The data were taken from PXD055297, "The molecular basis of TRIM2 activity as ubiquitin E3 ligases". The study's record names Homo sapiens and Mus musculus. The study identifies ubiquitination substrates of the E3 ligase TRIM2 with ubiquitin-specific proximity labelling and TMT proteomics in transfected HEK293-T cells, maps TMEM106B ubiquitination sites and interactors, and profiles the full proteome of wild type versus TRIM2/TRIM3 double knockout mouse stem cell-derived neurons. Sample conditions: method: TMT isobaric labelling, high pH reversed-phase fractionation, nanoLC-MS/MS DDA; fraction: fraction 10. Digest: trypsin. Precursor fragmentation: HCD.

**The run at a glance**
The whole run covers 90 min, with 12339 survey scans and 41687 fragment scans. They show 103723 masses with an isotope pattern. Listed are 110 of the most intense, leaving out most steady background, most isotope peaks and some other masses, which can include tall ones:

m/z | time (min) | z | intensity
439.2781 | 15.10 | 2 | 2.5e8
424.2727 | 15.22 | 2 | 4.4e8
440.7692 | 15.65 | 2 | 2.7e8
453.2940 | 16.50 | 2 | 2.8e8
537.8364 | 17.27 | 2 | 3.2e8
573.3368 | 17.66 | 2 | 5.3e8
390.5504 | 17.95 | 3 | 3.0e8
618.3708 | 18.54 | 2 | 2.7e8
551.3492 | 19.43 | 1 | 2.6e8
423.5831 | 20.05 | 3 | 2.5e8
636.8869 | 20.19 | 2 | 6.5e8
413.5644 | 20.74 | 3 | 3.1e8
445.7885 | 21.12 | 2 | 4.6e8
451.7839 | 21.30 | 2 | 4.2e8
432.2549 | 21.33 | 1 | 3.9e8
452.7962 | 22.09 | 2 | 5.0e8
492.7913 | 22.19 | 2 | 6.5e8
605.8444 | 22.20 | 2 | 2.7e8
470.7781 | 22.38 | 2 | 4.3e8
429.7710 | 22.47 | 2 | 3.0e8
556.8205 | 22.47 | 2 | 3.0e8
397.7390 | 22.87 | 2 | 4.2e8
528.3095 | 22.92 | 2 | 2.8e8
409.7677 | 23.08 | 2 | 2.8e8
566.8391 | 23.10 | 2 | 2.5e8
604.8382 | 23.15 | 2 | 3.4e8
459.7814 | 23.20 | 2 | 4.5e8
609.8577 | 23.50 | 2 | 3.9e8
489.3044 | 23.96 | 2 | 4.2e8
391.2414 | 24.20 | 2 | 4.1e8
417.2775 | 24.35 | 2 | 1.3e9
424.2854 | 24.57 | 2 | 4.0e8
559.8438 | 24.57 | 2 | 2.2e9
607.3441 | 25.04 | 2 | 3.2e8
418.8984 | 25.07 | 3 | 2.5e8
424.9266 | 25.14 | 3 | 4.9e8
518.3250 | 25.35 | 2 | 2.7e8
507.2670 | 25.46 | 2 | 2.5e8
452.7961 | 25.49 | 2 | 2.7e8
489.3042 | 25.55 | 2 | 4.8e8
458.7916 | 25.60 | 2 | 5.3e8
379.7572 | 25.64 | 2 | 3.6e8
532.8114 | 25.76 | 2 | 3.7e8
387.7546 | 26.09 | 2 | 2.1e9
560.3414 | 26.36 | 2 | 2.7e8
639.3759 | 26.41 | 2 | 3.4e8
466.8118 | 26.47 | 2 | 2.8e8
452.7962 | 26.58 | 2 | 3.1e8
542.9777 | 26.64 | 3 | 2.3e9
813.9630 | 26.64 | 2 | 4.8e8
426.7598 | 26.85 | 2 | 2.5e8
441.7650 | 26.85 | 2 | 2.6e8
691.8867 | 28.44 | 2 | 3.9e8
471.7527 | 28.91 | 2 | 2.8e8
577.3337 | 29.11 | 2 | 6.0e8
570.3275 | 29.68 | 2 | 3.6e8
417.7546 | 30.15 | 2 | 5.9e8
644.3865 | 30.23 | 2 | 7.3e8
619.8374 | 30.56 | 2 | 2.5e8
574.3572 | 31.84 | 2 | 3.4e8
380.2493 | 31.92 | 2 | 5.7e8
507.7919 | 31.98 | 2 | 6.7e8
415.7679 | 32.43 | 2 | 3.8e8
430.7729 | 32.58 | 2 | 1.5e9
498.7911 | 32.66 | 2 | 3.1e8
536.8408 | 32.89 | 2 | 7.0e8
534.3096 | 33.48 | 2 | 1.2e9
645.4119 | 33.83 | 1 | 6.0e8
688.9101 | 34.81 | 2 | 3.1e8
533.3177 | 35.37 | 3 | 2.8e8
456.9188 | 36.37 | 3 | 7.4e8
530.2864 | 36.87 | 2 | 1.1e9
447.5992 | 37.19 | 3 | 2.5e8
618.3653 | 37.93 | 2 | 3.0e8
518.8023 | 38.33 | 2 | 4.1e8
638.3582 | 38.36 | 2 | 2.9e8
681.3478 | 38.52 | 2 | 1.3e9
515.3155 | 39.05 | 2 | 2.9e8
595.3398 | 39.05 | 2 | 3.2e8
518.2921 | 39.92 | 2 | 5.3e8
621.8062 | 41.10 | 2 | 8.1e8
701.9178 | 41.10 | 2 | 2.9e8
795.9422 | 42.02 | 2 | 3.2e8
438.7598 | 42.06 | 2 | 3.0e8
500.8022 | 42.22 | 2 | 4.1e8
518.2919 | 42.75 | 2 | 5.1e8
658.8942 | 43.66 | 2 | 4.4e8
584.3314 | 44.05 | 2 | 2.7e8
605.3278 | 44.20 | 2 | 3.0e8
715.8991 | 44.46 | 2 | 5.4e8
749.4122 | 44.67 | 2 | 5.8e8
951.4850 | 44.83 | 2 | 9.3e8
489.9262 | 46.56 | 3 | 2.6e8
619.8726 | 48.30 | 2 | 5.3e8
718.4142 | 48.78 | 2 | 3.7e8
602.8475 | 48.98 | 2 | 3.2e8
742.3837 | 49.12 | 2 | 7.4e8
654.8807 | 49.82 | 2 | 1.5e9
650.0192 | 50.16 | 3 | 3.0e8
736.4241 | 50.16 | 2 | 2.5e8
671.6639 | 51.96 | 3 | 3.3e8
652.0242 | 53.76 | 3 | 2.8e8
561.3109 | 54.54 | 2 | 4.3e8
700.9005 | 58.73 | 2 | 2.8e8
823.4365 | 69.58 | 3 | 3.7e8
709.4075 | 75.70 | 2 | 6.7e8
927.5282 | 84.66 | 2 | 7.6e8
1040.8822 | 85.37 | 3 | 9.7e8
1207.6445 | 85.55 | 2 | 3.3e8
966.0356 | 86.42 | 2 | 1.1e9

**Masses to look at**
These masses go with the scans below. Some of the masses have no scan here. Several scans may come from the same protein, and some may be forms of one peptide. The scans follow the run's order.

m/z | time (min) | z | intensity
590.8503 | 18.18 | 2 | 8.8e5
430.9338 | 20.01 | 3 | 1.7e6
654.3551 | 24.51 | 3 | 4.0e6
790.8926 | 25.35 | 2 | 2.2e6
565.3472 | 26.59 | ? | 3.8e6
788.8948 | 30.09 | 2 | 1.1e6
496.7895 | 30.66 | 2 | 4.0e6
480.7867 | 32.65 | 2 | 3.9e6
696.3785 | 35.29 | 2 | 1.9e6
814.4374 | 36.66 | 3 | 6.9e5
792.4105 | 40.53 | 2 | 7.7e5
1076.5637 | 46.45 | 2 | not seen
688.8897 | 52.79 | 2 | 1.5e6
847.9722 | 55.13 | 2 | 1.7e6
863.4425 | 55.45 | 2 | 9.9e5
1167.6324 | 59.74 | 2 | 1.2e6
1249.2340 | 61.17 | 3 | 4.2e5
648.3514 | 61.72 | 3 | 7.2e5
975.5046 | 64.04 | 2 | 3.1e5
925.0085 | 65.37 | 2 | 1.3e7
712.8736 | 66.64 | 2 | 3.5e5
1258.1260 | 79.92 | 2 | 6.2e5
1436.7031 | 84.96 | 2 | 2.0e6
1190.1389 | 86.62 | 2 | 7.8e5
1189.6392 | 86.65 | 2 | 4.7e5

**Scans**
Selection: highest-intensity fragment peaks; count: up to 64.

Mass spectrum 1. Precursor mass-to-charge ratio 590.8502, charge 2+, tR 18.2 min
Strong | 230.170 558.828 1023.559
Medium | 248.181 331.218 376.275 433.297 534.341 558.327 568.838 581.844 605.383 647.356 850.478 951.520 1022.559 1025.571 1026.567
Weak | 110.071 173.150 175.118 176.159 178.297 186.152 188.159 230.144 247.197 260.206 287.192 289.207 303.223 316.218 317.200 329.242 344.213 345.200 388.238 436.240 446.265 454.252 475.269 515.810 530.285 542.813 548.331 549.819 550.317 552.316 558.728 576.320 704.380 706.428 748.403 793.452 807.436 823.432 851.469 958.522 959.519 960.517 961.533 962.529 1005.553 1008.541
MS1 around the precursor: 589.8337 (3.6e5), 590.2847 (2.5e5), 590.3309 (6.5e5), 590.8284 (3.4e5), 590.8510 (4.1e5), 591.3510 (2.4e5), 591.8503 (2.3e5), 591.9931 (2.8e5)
Assigned peaks: y1 +K(+229.16) 376.275, y2 +G 433.297, y3 +T 534.341, y4 +A 605.383, y5 +T 706.428, y6 +S 793.452, y7 +G 850.478, b1 +(+229.16)-T 331.218, b2 +G 388.238, b3 +S 475.269, b4 +T 576.320, b5 +A 647.356, b6 +T 748.403, y5-NH3²⁺ 345.200, a1 303.223, prec-H2O²⁺ 581.844, cleaved tag 230.170
Peptide: (+229.16)-TGSTATGK(+229.16)
P(correct): 0.99
Alternatives: none close

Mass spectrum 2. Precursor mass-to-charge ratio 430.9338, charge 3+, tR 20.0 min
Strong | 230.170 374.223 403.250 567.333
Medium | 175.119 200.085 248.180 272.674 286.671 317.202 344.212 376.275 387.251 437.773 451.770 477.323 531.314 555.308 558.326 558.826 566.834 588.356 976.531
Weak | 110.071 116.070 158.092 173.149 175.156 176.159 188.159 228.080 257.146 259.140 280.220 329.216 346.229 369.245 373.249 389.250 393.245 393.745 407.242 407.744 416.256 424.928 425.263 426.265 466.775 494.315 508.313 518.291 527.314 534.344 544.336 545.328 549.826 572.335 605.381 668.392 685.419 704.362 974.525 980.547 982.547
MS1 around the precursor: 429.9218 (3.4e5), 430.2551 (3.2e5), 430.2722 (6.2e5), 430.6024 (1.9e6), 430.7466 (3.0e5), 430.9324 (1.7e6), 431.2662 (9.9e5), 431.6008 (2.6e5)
Assigned peaks: y1 +R 175.119, y3 +IT 389.250, y4 +E 518.291, y6 +GE 704.362, b3²⁺ +(+229.16)-K(+229.16)GE 387.251, b4²⁺ +E 451.770, b5²⁺ +I 508.313, y1-NH3 158.092, y2-NH3 259.140, b6-H2O²⁺ 549.826, prec-H2O³⁺ 424.928, cleaved tag 230.170, prec-H2O³⁺ iso1 425.263
Peptide: (+229.16)-K(+229.16)GEEITR
P(correct): 0.80
Alternatives: none close

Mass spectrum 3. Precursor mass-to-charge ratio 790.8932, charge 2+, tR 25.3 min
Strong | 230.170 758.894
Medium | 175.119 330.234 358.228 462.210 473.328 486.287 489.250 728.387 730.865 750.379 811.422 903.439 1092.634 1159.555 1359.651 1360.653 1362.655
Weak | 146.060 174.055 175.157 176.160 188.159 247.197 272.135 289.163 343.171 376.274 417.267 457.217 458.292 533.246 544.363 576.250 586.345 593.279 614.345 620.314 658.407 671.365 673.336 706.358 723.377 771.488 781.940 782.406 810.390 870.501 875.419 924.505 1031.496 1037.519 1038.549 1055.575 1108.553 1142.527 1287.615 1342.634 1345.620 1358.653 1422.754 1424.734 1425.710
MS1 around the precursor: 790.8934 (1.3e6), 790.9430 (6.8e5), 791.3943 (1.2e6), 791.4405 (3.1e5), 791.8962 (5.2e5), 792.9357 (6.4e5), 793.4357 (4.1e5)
Assigned peaks: y1 +R 175.119, y2 +N 289.163, y4 +NW(+3.99) 593.279, y5 +I 706.358, b1 +(+229.16)-Q 358.228, b2 +Q 486.287, b3 +Q 614.345, b4 +G 671.365, b5 +G 728.387, b6 +M(+15.99) 875.419, y2-NH3 272.135, y3-NH3 462.210, y4-NH3 576.250, y8-CH4SO 903.439, y9-CH4SO 1031.496, y10-CH4SO 1159.555, b6-CH4SO 811.422, b7-CH4SO 924.505, b8-CH4SO 1038.549, a1 330.234, a2 458.292, a3 586.345, prec-CH4SO²⁺ 758.894, cleaved tag 230.170
Peptide: (+229.16)-QQQGGM(+15.99)INW(+3.99)NR
P(correct): 0.90
Alternatives: none close

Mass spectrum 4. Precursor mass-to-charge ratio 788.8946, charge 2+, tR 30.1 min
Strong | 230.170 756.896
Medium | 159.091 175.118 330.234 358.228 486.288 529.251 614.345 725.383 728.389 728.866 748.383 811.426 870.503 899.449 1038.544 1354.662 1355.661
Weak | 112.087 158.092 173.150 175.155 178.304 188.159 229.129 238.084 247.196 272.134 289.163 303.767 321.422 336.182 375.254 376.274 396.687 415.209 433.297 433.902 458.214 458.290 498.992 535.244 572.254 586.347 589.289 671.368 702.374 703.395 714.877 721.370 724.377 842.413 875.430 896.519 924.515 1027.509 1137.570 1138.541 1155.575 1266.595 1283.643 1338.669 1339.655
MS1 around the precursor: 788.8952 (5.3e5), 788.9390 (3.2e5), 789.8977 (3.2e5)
Relative to scan 3, the neutral mass is about 4.00 Da lighter. Recurring here: scan 3's b1, b2, b3, b4, b5, b6, y1 and y2. Moved by the same mass: that scan's y4 to 589.289, y5 to 702.374.
Assigned peaks: y1 +R 175.118, y2 +N 289.163, y4 +NW 589.289, y5 +I 702.374, b1 +(+229.16)-Q 358.228, b2 +Q 486.288, b3 +Q 614.345, b4 +G 671.368, b5 +G 728.389, b6 +M(+15.99) 875.430, y1-NH3 158.092, y2-NH3 272.134, y3-NH3 458.214, y4-NH3 572.254, y8-CH4SO 899.449, y9-CH4SO 1027.509, b6-CH4SO 811.426, b7-CH4SO 924.515, b10-CH4SO 1338.669, a1 330.234, a2 458.290, a3 586.347, prec-CH4SO²⁺ 756.896, immonium R-NH3 112.087, immonium W 159.091, cleaved tag 230.170
Peptide: (+229.16)-QQQGGM(+15.99)INWNR
P(correct): 0.99
Alternatives: none close

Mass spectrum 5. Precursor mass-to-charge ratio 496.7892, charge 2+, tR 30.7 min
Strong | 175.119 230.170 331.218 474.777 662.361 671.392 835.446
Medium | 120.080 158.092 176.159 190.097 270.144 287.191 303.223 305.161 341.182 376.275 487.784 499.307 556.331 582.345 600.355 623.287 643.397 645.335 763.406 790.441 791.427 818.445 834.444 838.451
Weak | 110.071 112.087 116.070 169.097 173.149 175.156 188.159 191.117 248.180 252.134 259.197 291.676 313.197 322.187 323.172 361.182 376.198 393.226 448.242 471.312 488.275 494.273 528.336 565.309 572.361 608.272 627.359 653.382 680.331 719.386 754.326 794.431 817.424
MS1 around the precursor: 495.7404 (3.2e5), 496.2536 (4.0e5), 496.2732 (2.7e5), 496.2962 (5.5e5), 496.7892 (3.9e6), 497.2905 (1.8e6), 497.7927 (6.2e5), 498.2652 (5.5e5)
Assigned peaks: y1 +R 175.119, y2 +F 322.187, y3 +A 393.226, y4 +T 494.273, y5 +A 565.309, y6 +P 662.361, b1 +(+229.16)-T 331.218, b3 +PA 499.307, b4 +T 600.355, b5 +A 671.392, y1-NH3 158.092, y2-NH3 305.161, y3-NH3 376.198, y6-NH3 645.335, y6-NH3²⁺ 323.172, b4-H2O 582.345, b5-H2O 653.382, a1 303.223, a3 471.312, a4 572.361, a5 643.397, prec-H2O²⁺ 487.784, prec-NH3²⁺ 488.275, internal-PA 169.097, internal-PAT-H2O 252.134, internal-PAT 270.144, internal-PATA 341.182, immonium R-NH3 112.087, immonium F 120.080, cleaved tag 230.170
Peptide: (+229.16)-TPATAFR
P(correct): 0.99
Alternatives: none close

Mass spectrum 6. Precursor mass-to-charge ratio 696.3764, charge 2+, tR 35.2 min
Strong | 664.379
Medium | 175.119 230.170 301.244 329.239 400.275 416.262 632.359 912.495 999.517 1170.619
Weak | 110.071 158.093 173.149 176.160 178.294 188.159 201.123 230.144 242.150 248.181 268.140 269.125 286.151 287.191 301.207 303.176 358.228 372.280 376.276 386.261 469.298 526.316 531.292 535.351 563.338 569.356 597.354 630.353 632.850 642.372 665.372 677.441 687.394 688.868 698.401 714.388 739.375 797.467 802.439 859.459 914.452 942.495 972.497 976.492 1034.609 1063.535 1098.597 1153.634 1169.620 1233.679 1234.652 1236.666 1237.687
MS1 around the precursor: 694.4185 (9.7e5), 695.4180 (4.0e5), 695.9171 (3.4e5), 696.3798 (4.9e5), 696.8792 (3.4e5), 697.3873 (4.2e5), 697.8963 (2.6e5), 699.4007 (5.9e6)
Assigned peaks: y1 +R 175.119, y2 +Q 303.176, y3 +I 416.262, y4 +D 531.292, y5 +V 630.353, y7 +AT 802.439, y8 +G 859.459, y10 +GM(+15.99) 1063.535, b1 +(+229.16)-V 329.239, b2 +G 386.261, b8 976.492, y1-NH3 158.093, y2-NH3 286.151, y6-NH3 714.388, y9-CH4SO 942.495, y10-CH4SO 999.517, b3-CH4SO 469.298, b4-CH4SO 526.316, b5-CH4SO 597.354, b6-CH4SO 698.401, b7-CH4SO 797.467, b8-CH4SO 912.495, b10-CH4SO 1153.634, a1 301.244, prec-CH4SO²⁺ 664.379, cleaved tag 230.170
Peptide: (+229.16)-VGM(+15.99)GATVDIQR
P(correct): 0.99
Alternatives: none close

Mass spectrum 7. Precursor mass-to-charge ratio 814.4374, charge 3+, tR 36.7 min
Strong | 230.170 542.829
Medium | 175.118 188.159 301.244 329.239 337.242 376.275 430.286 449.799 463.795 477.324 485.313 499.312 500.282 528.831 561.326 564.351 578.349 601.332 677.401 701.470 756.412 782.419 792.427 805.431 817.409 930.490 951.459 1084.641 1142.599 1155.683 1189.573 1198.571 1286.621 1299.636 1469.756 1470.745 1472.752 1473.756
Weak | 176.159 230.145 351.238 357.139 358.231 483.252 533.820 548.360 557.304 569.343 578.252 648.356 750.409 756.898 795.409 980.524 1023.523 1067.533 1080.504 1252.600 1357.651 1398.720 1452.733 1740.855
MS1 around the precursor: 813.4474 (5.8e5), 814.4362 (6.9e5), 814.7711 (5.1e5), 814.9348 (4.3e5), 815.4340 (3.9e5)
Assigned peaks: y1 +R 175.118, y4 +PVE 500.282, y5 +T 601.332, y7 +SE 817.409, y8 +L 930.490, y11 +GSD 1189.573, y12 +P 1286.621, y13 +A 1357.651, y17 1740.855, b2 +(+229.16)-NK(+229.16) 701.470, b2²⁺ 351.238, b4²⁺ +PQ 463.795, b5²⁺ +A 499.312, b6 +S 1084.641, b6²⁺ 542.829, b7 +A 1155.683, b7²⁺ 578.349, b11²⁺ 756.412, y4-NH3 483.252, b6-H2O²⁺ 533.820, b7-H2O²⁺ 569.343, internal-PGSD 357.139, cleaved tag 230.170
Peptide: (+229.16)-NK(+229.16)PQASAPGSDLSETPVER
P(correct): 0.99
Alternatives: none close

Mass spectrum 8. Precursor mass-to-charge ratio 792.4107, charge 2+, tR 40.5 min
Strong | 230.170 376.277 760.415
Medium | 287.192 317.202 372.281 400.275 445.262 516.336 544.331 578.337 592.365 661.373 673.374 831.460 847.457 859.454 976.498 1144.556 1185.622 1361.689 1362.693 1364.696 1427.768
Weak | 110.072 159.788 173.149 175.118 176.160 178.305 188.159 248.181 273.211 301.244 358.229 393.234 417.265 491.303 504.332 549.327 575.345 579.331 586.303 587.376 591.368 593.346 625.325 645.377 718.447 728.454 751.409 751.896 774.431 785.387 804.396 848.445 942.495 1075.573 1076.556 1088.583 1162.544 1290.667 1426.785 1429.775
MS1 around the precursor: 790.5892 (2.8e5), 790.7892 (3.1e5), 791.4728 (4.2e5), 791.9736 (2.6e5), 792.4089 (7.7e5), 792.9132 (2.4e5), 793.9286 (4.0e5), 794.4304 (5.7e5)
Assigned peaks: y1 +K(+229.16) 376.277, y2 +D 491.303, y3 +S 578.337, b1 +(+229.16)-S 317.202, b2 +Q 445.262, b3 +V 544.331, b4 +E 673.374, b5 +W 859.454, y4-CH4SO 661.373, y5-CH4SO 847.457, y6-CH4SO 976.498, b6-CH4SO 942.495, b8-CH4SO 1144.556, a2 417.265, a3 516.336, a4 645.377, a5 831.460, prec-CH4SO²⁺ 760.415, cleaved tag 230.170
Peptide: (+229.16)-SQVEWM(+15.99)SDK(+229.16)
P(correct): 0.99
Alternatives: none close

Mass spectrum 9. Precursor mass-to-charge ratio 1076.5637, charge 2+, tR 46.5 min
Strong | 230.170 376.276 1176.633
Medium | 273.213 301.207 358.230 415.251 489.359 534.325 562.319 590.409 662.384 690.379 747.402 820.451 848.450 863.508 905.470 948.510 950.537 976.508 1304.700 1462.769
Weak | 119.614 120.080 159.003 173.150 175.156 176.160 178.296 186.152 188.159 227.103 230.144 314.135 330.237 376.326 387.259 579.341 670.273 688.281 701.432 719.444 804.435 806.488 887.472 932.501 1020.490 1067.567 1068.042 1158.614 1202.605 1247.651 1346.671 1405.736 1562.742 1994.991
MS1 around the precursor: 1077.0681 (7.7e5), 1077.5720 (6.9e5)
Assigned peaks: y1 +K(+229.16) 376.276, y2 +L 489.359, y3 +T 590.409, y4 +E 719.444, y5 +S 806.488, y6 +G 863.508, y7 +S 950.537, y9 +PE 1176.633, y11 +GA 1304.700, y12 +T 1405.736, y13 +G 1462.769, b1 +(+229.16)-A 301.207, b2 +G 358.230, b3 +G 415.251, b4 +F 562.319, b5 +Q 690.379, b6 +G 747.402, b7 +T 848.450, b8 +G 905.470, b9 +A 976.508, b11 +PE 1202.605, b13 +SG 1346.671, b15 +SE 1562.742, y4-H2O 701.432, y9-H2O 1158.614, b8-H2O 887.472, a1 273.213, a2 330.237, a3 387.259, a4 534.325, a5 662.384, a7 820.451, a9 948.510, prec-H2O²⁺ 1067.567, internal-PE 227.103, internal-PES 314.135, immonium F 120.080, cleaved tag 230.170
Peptide: (+229.16)-AGGFQGTGAPESGSETLK(+229.16)
P(correct): 0.99
Alternatives: none close

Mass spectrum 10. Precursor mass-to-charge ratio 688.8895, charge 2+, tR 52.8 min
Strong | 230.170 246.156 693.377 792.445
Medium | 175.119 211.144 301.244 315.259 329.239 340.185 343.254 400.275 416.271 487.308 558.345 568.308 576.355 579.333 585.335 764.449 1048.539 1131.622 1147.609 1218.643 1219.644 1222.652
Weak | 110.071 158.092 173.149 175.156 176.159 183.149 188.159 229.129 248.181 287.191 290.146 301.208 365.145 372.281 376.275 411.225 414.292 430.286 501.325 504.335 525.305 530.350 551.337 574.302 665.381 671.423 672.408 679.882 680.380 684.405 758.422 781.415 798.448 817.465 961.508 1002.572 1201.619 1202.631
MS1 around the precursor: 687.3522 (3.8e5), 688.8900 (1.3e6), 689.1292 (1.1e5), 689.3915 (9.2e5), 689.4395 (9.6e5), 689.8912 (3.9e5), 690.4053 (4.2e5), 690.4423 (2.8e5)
Assigned peaks: y1 +R 175.119, y2 +A 246.156, y5 +PLE 585.335, y6 +V 684.405, y7 +N 798.448, y8 +Y 961.508, y9 +S 1048.539, b1 +(+229.16)-V 329.239, b2 +S 416.271, b3 +Y 579.333, b4 +N 693.377, b5 +V 792.445, b7 +PL 1002.572, b8 +E 1131.622, y1-NH3 158.092, y2-NH3 229.129, y5-NH3 568.308, y7-NH3 781.415, a1 301.244, a3 551.337, a4 665.381, a5 764.449, prec-H2O²⁺ 679.882, prec-NH3²⁺ 680.380, internal-PL-CO 183.149, internal-PL 211.144, internal-PLE 340.185, internal-SYN 365.145, internal-PLEA 411.225, cleaved tag 230.170
Peptide: (+229.16)-VSYNVPLEAR
P(correct): 0.99
Alternatives: none close

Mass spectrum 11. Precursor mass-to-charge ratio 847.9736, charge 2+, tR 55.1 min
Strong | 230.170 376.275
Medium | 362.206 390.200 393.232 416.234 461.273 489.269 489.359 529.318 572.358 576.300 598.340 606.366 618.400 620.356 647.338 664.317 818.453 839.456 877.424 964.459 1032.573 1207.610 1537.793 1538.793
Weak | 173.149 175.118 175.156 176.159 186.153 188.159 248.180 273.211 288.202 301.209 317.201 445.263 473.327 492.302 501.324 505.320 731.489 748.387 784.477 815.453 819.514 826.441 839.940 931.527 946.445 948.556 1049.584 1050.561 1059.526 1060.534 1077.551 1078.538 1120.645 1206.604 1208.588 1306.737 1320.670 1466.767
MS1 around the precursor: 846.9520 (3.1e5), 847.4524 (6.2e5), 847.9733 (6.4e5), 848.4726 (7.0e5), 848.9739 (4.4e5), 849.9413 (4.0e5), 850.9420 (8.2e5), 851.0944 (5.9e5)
Assigned peaks: y1 +K(+229.16) 376.275, y2 +I 489.359, y3 +E 618.400, y4 +I 731.489, b1 +(+229.16)-C(+57.02) 390.200, b2 +V 489.269, b3 +S 576.300, b4 +A 647.338, b5 +T 748.387, b6 +E 877.424, b7 +S 964.459, b8 +I 1077.551, b7-H2O 946.445, b8-H2O 1059.526, a1 362.206, a2 461.273, prec-NH3²⁺ 839.456, cleaved tag 230.170
Peptide: (+229.16)-C(+57.02)VSATESIEIK(+229.16)
P(correct): 0.99
Alternatives: none close

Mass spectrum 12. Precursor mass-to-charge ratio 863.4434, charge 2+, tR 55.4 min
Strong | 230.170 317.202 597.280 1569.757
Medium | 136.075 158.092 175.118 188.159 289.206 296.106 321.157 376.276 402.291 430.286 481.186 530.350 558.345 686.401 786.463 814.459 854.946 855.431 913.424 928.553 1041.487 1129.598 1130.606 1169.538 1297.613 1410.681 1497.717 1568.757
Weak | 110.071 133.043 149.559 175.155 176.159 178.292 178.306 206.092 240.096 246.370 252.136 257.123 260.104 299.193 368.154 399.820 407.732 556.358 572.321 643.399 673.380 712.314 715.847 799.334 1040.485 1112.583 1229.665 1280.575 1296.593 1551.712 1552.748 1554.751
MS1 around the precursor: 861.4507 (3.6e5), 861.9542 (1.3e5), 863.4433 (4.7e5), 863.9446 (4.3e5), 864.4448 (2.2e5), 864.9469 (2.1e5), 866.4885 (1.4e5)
Assigned peaks: y1 +R 175.118, y4 +VC(+57.02)Y 597.280, y5 +D 712.314, y6 +S 799.334, y8 +QL 1040.485, y10 +QQ 1296.593, b1 +(+229.16)-S 317.202, b2 +L 430.286, b3 +Q 558.345, b4 +Q 686.401, b5 +Q 814.459, b8 +LSD 1129.598, y1-NH3 158.092, y2-NH3 321.157, y3-NH3 481.186, b8-NH3 1112.583, a1 289.206, a2 402.291, a3 530.350, a5 786.463, internal-QQ 257.123, internal-VC(+57.02) 260.104, immonium C(cam) 133.043, immonium Y 136.075, cleaved tag 230.170
Peptide: (+229.16)-SLQQQLSDVC(+57.02)YR
P(correct): 0.99
Alternatives: none close

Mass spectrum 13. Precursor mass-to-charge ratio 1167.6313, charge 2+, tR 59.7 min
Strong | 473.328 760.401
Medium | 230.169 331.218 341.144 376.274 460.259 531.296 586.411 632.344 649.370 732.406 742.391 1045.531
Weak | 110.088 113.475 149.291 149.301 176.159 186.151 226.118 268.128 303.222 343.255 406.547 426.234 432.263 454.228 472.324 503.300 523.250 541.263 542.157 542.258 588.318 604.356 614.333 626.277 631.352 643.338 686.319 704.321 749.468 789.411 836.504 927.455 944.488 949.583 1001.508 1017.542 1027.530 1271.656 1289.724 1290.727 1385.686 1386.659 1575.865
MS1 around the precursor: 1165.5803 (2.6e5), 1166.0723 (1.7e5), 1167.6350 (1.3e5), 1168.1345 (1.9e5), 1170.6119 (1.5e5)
Assigned peaks: y1 +K(+229.16) 376.274, y2 +P 473.328, y3 +L 586.411, y4 +Y 749.468, y5 +S 836.504, y6 +I 949.583, y9 +PQD 1289.724, b1 +(+229.16)-T 331.218, b2 +E 460.259, b3 +A 531.296, b4 +T 632.344, b5 +Q 760.401, b7 +PS 944.488, b8 +T 1045.531, b11 +PQD 1385.686, b4-H2O 614.333, b5-H2O 742.391, b7-NH3 927.455, b8-H2O 1027.530, a1 303.222, a2 432.263, a3 503.300, a5 732.406, a8 1017.542, internal-QP 226.118, internal-PQD 341.144, internal-PQDI 454.228, internal-PQDIS 541.263, internal-PSTPQD 626.277, internal-PQDISY 704.321, cleaved tag 230.169
Peptide: (+229.16)-TEATQPSTPQDISYLPK(+229.16)
P(correct): 0.99
Alternatives: none close

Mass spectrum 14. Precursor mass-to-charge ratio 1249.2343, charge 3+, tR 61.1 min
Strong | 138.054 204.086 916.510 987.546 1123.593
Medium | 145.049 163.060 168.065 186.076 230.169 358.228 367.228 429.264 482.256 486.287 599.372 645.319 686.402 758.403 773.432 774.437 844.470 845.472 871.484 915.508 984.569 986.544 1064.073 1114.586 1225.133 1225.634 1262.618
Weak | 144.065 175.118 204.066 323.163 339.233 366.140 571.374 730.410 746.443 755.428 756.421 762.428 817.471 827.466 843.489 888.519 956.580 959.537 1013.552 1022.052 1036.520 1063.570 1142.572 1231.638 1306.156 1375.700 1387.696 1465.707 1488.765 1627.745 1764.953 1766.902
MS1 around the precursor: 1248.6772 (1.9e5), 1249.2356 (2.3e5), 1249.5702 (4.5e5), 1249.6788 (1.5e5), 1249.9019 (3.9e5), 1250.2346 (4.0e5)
Assigned peaks: y1 +R 175.118, b1 +(+229.16)-H 367.228, b2 +D 482.256, b3 +Y 645.319, b3²⁺ 323.163, b4 +I 758.403, b5 +L 871.484, b6 +L 984.569, a1 339.233, a4 730.410, a5 843.489, a6 956.580, HexNAc fragment 138.054, HexNAc fragment 144.065, HexNAc-2H2O 168.065, HexNAc-H2O 186.076, HexNAc 204.086, HexHexNAc 366.140, Y0²⁺ 1022.052, Y1²⁺ 1123.593, Y2²⁺ 1225.133, Y3²⁺ 1306.156, cleaved tag 230.169, Y2²⁺ iso1 1225.634
Peptide: (+229.16)-HDYILLPEGALTN(+1702.58)TTR
P(correct): 0.90
Alternatives: none close

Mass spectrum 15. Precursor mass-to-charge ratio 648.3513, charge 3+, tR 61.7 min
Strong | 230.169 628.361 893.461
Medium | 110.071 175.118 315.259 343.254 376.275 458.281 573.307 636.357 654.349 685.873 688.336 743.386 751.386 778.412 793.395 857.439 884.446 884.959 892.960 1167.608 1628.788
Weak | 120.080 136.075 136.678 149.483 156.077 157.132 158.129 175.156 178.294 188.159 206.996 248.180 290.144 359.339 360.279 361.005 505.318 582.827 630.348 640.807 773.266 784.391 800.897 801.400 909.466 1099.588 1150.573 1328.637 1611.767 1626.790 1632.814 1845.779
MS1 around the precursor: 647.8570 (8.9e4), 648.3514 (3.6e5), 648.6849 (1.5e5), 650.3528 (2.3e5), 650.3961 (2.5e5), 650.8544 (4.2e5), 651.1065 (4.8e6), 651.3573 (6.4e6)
Assigned peaks: y1 +K(+229.16) 376.275, y2 +E 505.318, y3 +M 636.357, y4 +D 751.386, y6²⁺ +FK(+229.16) 628.361, y7²⁺ +D 685.873, y8²⁺ +D 743.386, y9²⁺ +D 800.897, b1 +(+229.16)-L 343.254, b2 +D 458.281, b3 +D 573.307, b4 +D 688.336, b7²⁺ +FK(+229.16)D 654.349, b9²⁺ +ME 784.391, a1 315.259, immonium F 120.080, cleaved tag 230.169, y9²⁺ iso1 801.400
Peptide: (+229.16)-LDDDFK(+229.16)DMEK(+229.16)
P(correct): 0.99
Alternatives: none close

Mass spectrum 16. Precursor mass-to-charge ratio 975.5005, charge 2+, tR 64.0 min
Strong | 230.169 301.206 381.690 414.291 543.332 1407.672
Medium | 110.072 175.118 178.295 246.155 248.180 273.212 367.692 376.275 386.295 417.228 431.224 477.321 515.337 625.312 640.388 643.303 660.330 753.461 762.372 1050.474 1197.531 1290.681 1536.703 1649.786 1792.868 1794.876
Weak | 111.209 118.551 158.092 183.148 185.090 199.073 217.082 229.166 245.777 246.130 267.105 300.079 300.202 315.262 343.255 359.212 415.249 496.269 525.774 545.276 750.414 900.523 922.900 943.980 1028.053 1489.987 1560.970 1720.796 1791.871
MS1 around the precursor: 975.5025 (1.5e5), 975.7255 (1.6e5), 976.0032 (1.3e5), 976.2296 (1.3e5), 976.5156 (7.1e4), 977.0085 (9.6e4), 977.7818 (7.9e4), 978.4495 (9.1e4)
Assigned peaks: y1 +R 175.118, y2 +A 246.155, y6 660.330, y10 1050.474, y11 +F 1197.531, y13 +PI 1407.672, y14 +E 1536.703, y15 +L 1649.786, b1 +(+229.16)-A 301.206, b2 +L 414.291, b3 +E 543.332, b4 +P 640.388, b5 +I 753.461, b6 +F 900.523, b10 1290.681, y1-NH3 158.092, y5-H2O 545.276, y6-NH3 643.303, a1 273.212, a2 386.295, a3 515.337, internal-SE 217.082, cleaved tag 230.169
Peptide: (+229.16)-ALEPIFSSSEPTSEAR
P(correct): 0.99
Alternatives: none close

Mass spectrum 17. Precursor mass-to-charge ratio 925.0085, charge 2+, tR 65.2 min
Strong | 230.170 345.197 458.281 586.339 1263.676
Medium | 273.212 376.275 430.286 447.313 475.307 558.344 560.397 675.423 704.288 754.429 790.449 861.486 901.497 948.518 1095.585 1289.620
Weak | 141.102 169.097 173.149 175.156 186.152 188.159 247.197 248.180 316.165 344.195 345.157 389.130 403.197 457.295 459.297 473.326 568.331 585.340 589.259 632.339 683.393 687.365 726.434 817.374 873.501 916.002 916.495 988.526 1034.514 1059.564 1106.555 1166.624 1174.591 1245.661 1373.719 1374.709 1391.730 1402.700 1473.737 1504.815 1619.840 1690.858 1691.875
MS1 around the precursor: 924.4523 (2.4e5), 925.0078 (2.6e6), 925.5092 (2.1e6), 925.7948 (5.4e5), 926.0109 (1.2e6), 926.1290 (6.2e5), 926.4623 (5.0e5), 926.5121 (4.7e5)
Assigned peaks: y1 +K(+229.16) 376.275, y2 +A 447.313, y3 +I 560.397, y4 +D 675.423, y5 +D 790.449, y6 +A 861.486, y7 +S 948.518, y8 +F 1095.585, y9 +A 1166.624, y10 +P 1263.676, y10²⁺ 632.339, y11 +Q 1391.730, y12 +I 1504.815, b1 +(+229.16)-D 345.197, b2 +I 458.281, b3 +Q 586.339, b4 +P 683.393, b5 +A 754.429, b6 +F 901.497, b7 +S 988.526, b8 +A 1059.564, b9 +D 1174.591, b10 +D 1289.620, b11 +I 1402.700, b12 +A 1473.737, y10-H2O 1245.661, y11-H2O 1373.719, y11-NH3 1374.709, y11-H2O²⁺ 687.365, b3-H2O 568.331, a2 430.286, a3 558.344, a5 726.434, a6 873.501, prec-H2O²⁺ 916.002, prec-NH3²⁺ 916.495, internal-PA-CO 141.102, internal-PA 169.097, internal-PAF 316.165, internal-SADD 389.130, internal-PAFS 403.197, internal-PAFSAD 589.259, cleaved tag 230.170
Peptide: (+229.16)-DIQPAFSADDIAK(+229.16)
P(correct): 0.99
Alternatives: none close

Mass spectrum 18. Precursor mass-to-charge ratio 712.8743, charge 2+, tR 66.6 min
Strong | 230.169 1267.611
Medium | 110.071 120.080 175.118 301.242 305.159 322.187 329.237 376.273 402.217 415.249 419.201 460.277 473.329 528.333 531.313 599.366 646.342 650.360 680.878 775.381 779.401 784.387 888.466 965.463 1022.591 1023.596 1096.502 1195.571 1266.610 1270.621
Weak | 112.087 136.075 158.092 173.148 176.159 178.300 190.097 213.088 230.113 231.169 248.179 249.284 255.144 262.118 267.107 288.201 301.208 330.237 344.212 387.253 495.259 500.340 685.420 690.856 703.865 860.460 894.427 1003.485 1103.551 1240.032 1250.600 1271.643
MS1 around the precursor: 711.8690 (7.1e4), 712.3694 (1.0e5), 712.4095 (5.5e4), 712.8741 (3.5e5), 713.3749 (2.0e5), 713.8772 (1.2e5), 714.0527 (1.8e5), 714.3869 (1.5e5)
Assigned peaks: y1 +R 175.118, y2 +F 322.187, y5 +LTN 650.360, y6 +E 779.401, y7 +D 894.427, y8 +A 965.463, y9 +M 1096.502, b1 +(+229.16)-V 329.237, b2 +M 460.277, b3 +A 531.313, b4 +D 646.342, b5 +E 775.381, b6 +L 888.466, b8 +TN 1103.551, y1-NH3 158.092, y2-NH3 305.159, y3-NH3 419.201, a1 301.242, prec-H2O²⁺ 703.865, internal-NF 262.118, immonium R-NH3 112.087, immonium F 120.080, cleaved tag 230.169
Peptide: (+229.16)-VMADELTNFR
P(correct): 0.99
Alternatives: none close

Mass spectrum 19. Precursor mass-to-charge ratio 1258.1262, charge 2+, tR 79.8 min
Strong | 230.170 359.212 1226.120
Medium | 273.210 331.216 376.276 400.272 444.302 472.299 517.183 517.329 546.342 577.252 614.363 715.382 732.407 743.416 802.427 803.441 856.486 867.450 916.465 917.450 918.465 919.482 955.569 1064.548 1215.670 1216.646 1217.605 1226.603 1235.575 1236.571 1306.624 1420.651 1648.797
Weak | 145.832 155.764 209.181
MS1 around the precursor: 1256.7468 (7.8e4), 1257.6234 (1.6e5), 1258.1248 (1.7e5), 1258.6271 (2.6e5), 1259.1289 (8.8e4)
Assigned peaks: y1 +K(+229.16) 376.276, y6 867.450, b1 +(+229.16)-E 359.212, b2 +L 472.299, b5 +GGE 715.382, b6 +S 802.427, b7 +N 916.465, b10 +FGD 1235.575, b11 +A 1306.624, y5-CH4SO 732.407, a1 331.216, a2 444.302, cleaved tag 230.170, b10 iso1 1236.571
Peptide: (+229.16)-ELGGESNFGDALLDAGESM(+15.99)K(+229.16) at M+1
P(correct): 0.90
Alternatives: none close

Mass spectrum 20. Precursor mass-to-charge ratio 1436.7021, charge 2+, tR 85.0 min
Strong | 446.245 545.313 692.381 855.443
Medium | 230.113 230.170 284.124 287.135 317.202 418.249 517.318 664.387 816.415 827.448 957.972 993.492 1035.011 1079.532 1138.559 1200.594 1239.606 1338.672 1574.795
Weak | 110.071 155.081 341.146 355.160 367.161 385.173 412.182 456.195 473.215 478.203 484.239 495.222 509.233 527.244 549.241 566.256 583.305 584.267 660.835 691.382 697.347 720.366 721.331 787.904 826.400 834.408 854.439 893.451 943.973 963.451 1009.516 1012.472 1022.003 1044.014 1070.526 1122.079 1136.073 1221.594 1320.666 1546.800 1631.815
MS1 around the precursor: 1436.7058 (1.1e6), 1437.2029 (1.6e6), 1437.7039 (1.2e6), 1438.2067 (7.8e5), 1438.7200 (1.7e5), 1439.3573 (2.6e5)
Assigned peaks: y2 +PN 230.113, y3 +G 287.135, y4 +W 473.215, b1 +(+229.16)-S 317.202, b2 +E 446.245, b3 +V 545.313, b4 +F 692.381, b5 +Y 855.443, b7 +PG 1009.516, b8 +E 1138.559, b9 +T 1239.606, b10 +V 1338.672, b12 +VH 1574.795, b12²⁺ 787.904, b13 +G 1631.815, b13²⁺ 816.415, b15²⁺ +PG 893.451, b16²⁺ +E 957.972, b17²⁺ +A 993.492, b18²⁺ +T 1044.014, b19²⁺ +A 1079.532, b20²⁺ +L 1136.073, b21²⁺ +E 1200.594, b9-H2O 1221.594, b10-H2O 1320.666, b18-H2O²⁺ 1035.011, b19-H2O²⁺ 1070.526, a2 418.249, a3 517.318, a4 664.387, a5 827.448, a12 1546.800, internal-PG 155.081, internal-PGE 284.124, internal-GPGE 341.146, internal-PGEA 355.160, internal-PGET 385.173, internal-PGETV 484.239, internal-PGEATA 527.244, internal-PGETVV 583.305, immonium H 110.071, cleaved tag 230.170
Peptide: (+229.16)-SEVFYPGETVVHGPGEATALEWGPN
P(correct): 0.99
Alternatives: none close

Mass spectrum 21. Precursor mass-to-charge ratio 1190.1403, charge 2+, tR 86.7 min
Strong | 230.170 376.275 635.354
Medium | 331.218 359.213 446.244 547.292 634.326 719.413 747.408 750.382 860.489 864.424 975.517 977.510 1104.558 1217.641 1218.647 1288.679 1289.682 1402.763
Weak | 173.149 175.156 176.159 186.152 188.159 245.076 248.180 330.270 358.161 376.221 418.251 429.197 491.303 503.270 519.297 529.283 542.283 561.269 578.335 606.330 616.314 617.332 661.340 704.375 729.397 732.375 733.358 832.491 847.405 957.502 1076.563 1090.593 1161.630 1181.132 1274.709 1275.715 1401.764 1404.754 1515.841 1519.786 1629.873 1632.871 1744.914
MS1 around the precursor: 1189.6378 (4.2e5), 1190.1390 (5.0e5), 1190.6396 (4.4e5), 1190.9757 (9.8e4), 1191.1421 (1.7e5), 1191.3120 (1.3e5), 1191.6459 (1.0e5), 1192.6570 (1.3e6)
Assigned peaks: y1 +K(+229.16) 376.275, y2 +D 491.303, y3 +S 578.335, y4 +G 635.354, y5 +N(+0.98) 750.382, y6 +N 864.424, y7 +I 977.510, y8 +L 1090.593, y9 +A 1161.630, y10 +L 1274.709, b1 +(+229.16)-E 359.213, b2 +S 446.244, b3 +T 547.292, b4 +S 634.326, b5 +L 747.408, b6 +L 860.489, b7 +D 975.517, b8 +E 1104.558, b9 +L 1217.641, b10 +A 1288.679, b11 +L 1401.764, y5-H2O 732.375, y5-NH3 733.358, y6-NH3 847.405, b3-H2O 529.283, b4-H2O 616.314, b5-H2O 729.397, b7-H2O 957.502, a1 331.218, a2 418.251, a3 519.297, a4 606.330, a5 719.413, a6 832.491, a8 1076.563, prec-NH3²⁺ 1181.132, internal-DE 245.076, internal-LDE 358.161, internal-DELA 429.197, cleaved tag 230.170, b9 iso1 1218.647, y10 iso1 1275.715, b10 iso1 1289.682, b11 iso1 1402.763
Peptide: (+229.16)-ESTSLLDELALINN(+0.98)GSDK(+229.16) at M+1
P(correct): 0.90
Alternatives: none close

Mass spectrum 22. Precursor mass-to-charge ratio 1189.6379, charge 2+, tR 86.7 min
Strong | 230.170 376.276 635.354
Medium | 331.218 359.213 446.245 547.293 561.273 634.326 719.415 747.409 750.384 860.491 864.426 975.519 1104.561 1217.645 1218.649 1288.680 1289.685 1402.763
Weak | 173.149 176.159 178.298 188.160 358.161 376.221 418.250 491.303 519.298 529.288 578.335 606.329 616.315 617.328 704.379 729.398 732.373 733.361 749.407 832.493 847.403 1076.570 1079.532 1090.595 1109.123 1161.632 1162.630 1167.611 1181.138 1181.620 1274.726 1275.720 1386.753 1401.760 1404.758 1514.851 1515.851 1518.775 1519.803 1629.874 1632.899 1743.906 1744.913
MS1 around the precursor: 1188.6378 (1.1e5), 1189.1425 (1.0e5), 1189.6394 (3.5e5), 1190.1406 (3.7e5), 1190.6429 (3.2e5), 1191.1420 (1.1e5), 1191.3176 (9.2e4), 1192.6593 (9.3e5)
Assigned peaks: y1 +K(+229.16) 376.276, y2 +D 491.303, y3 +S 578.335, y4 +G 635.354, y5 +N(+0.98) 750.384, y6 +N 864.426, y8 +LI 1090.595, y9 +A 1161.632, y10 +L 1274.726, y12 +DE 1518.775, b1 +(+229.16)-E 359.213, b2 +S 446.245, b3 +T 547.293, b4 +S 634.326, b5 +L 747.409, b6 +L 860.491, b7 +D 975.519, b8 +E 1104.561, b9 +L 1217.645, b10 +A 1288.680, b11 +L 1401.760, b12 +I 1514.851, y5-H2O 732.373, y5-NH3 733.361, y6-NH3 847.403, b4-H2O 616.315, b5-H2O 729.398, a1 331.218, a2 418.250, a3 519.298, a4 606.329, a5 719.415, a6 832.493, a8 1076.570, internal-LDE 358.161, cleaved tag 230.170, y9 iso1 1162.630, b9 iso1 1218.649, y10 iso1 1275.720, b10 iso1 1289.685, b11 iso1 1402.763
Peptide: (+229.16)-ESTSLLDELALINN(+0.98)GSDK(+229.16)
P(correct): 0.98
Alternatives: none close

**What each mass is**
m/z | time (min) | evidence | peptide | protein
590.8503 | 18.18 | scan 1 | (+229.16)-TGSTATGK(+229.16) | Aldh5a1
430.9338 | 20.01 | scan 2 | (+229.16)-K(+229.16)GEEITR (uncertain) | Sbno1, if the peptide is right
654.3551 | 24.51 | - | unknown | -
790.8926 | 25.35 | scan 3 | (+229.16)-QQQGGM(+15.99)INW(+3.99)NR | Ubac2
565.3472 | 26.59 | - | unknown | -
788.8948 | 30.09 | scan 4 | (+229.16)-QQQGGM(+15.99)INWNR | Ubac2
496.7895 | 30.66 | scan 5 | (+229.16)-TPATAFR | Reln
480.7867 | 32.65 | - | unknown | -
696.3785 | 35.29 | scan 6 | (+229.16)-VGM(+15.99)GATVDIQR | Ubac2
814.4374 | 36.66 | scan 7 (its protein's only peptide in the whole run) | (+229.16)-NK(+229.16)PQASAPGSDLSETPVER | Pinx1 (rests on one peptide)
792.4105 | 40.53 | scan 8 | (+229.16)-SQVEWM(+15.99)SDK(+229.16) | Cpsf2
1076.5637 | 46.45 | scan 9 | (+229.16)-AGGFQGTGAPESGSETLK(+229.16) | Sall4
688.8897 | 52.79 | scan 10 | (+229.16)-VSYNVPLEAR | Reln
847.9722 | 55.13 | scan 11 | (+229.16)-C(+57.02)VSATESIEIK(+229.16) | Cpsf2
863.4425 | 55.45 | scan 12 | (+229.16)-SLQQQLSDVC(+57.02)YR | Sestd1
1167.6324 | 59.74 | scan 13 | (+229.16)-TEATQPSTPQDISYLPK(+229.16) | Sall4
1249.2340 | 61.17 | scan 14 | (+229.16)-HDYILLPEGALTN(+1702.58)TTR | Reln
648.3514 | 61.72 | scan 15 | (+229.16)-LDDDFK(+229.16)DMEK(+229.16) | Sh3gl1
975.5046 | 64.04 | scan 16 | (+229.16)-ALEPIFSSSEPTSEAR | Ubac2
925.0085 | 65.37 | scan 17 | (+229.16)-DIQPAFSADDIAK(+229.16) | Mcm3
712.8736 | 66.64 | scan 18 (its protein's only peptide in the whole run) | (+229.16)-VMADELTNFR | Blzf1 (rests on one peptide)
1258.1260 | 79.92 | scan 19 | (+229.16)-ELGGESNFGDALLDAGESM(+15.99)K(+229.16) at M+1 | Sh3gl1
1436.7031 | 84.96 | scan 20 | (+229.16)-SEVFYPGETVVHGPGEATALEWGPN | Sigmar1
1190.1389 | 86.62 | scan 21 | (+229.16)-ESTSLLDELALINN(+0.98)GSDK(+229.16) at M+1 | Sestd1
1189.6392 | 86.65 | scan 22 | (+229.16)-ESTSLLDELALINN(+0.98)GSDK(+229.16) | Sestd1

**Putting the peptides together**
- Scans 3, 4, 6 and 16: 3 peptides of Ubiquitin-associated domain-containing protein 2 (Ubac2, Q8R1K1). These scans cover residues 217-243 and 267-277 of its 345 residues.
- Scans 5, 10 and 14: 3 peptides of Reelin (Reln, Q60841). These scans cover residues 1571-1577, 3004-3019 and 3389-3398 of its 3461 residues.
- Scans 8 and 11: 2 peptides of Cleavage and polyadenylation specificity factor subunit 2 (Cpsf2, O35218). These scans cover residues 282-290 and 522-532 of its 782 residues.
- Scans 9 and 13: 2 peptides of Sal-like protein 4 (Sall4, Q8BX22). These scans cover residues 152-168 and 540-557 of its 1067 residues.
- Scans 12, 21 and 22: 2 peptides of SEC14 domain and spectrin repeat-containing protein 1 (Sestd1, Q80UK0). These scans cover residues 169-186 and 354-365 of its 696 residues.
- Scans 15 and 19: 2 peptides of Endophilin-A2 (Sh3gl1, Q62419). These scans cover residues 29-38 and 103-122 of its 368 residues.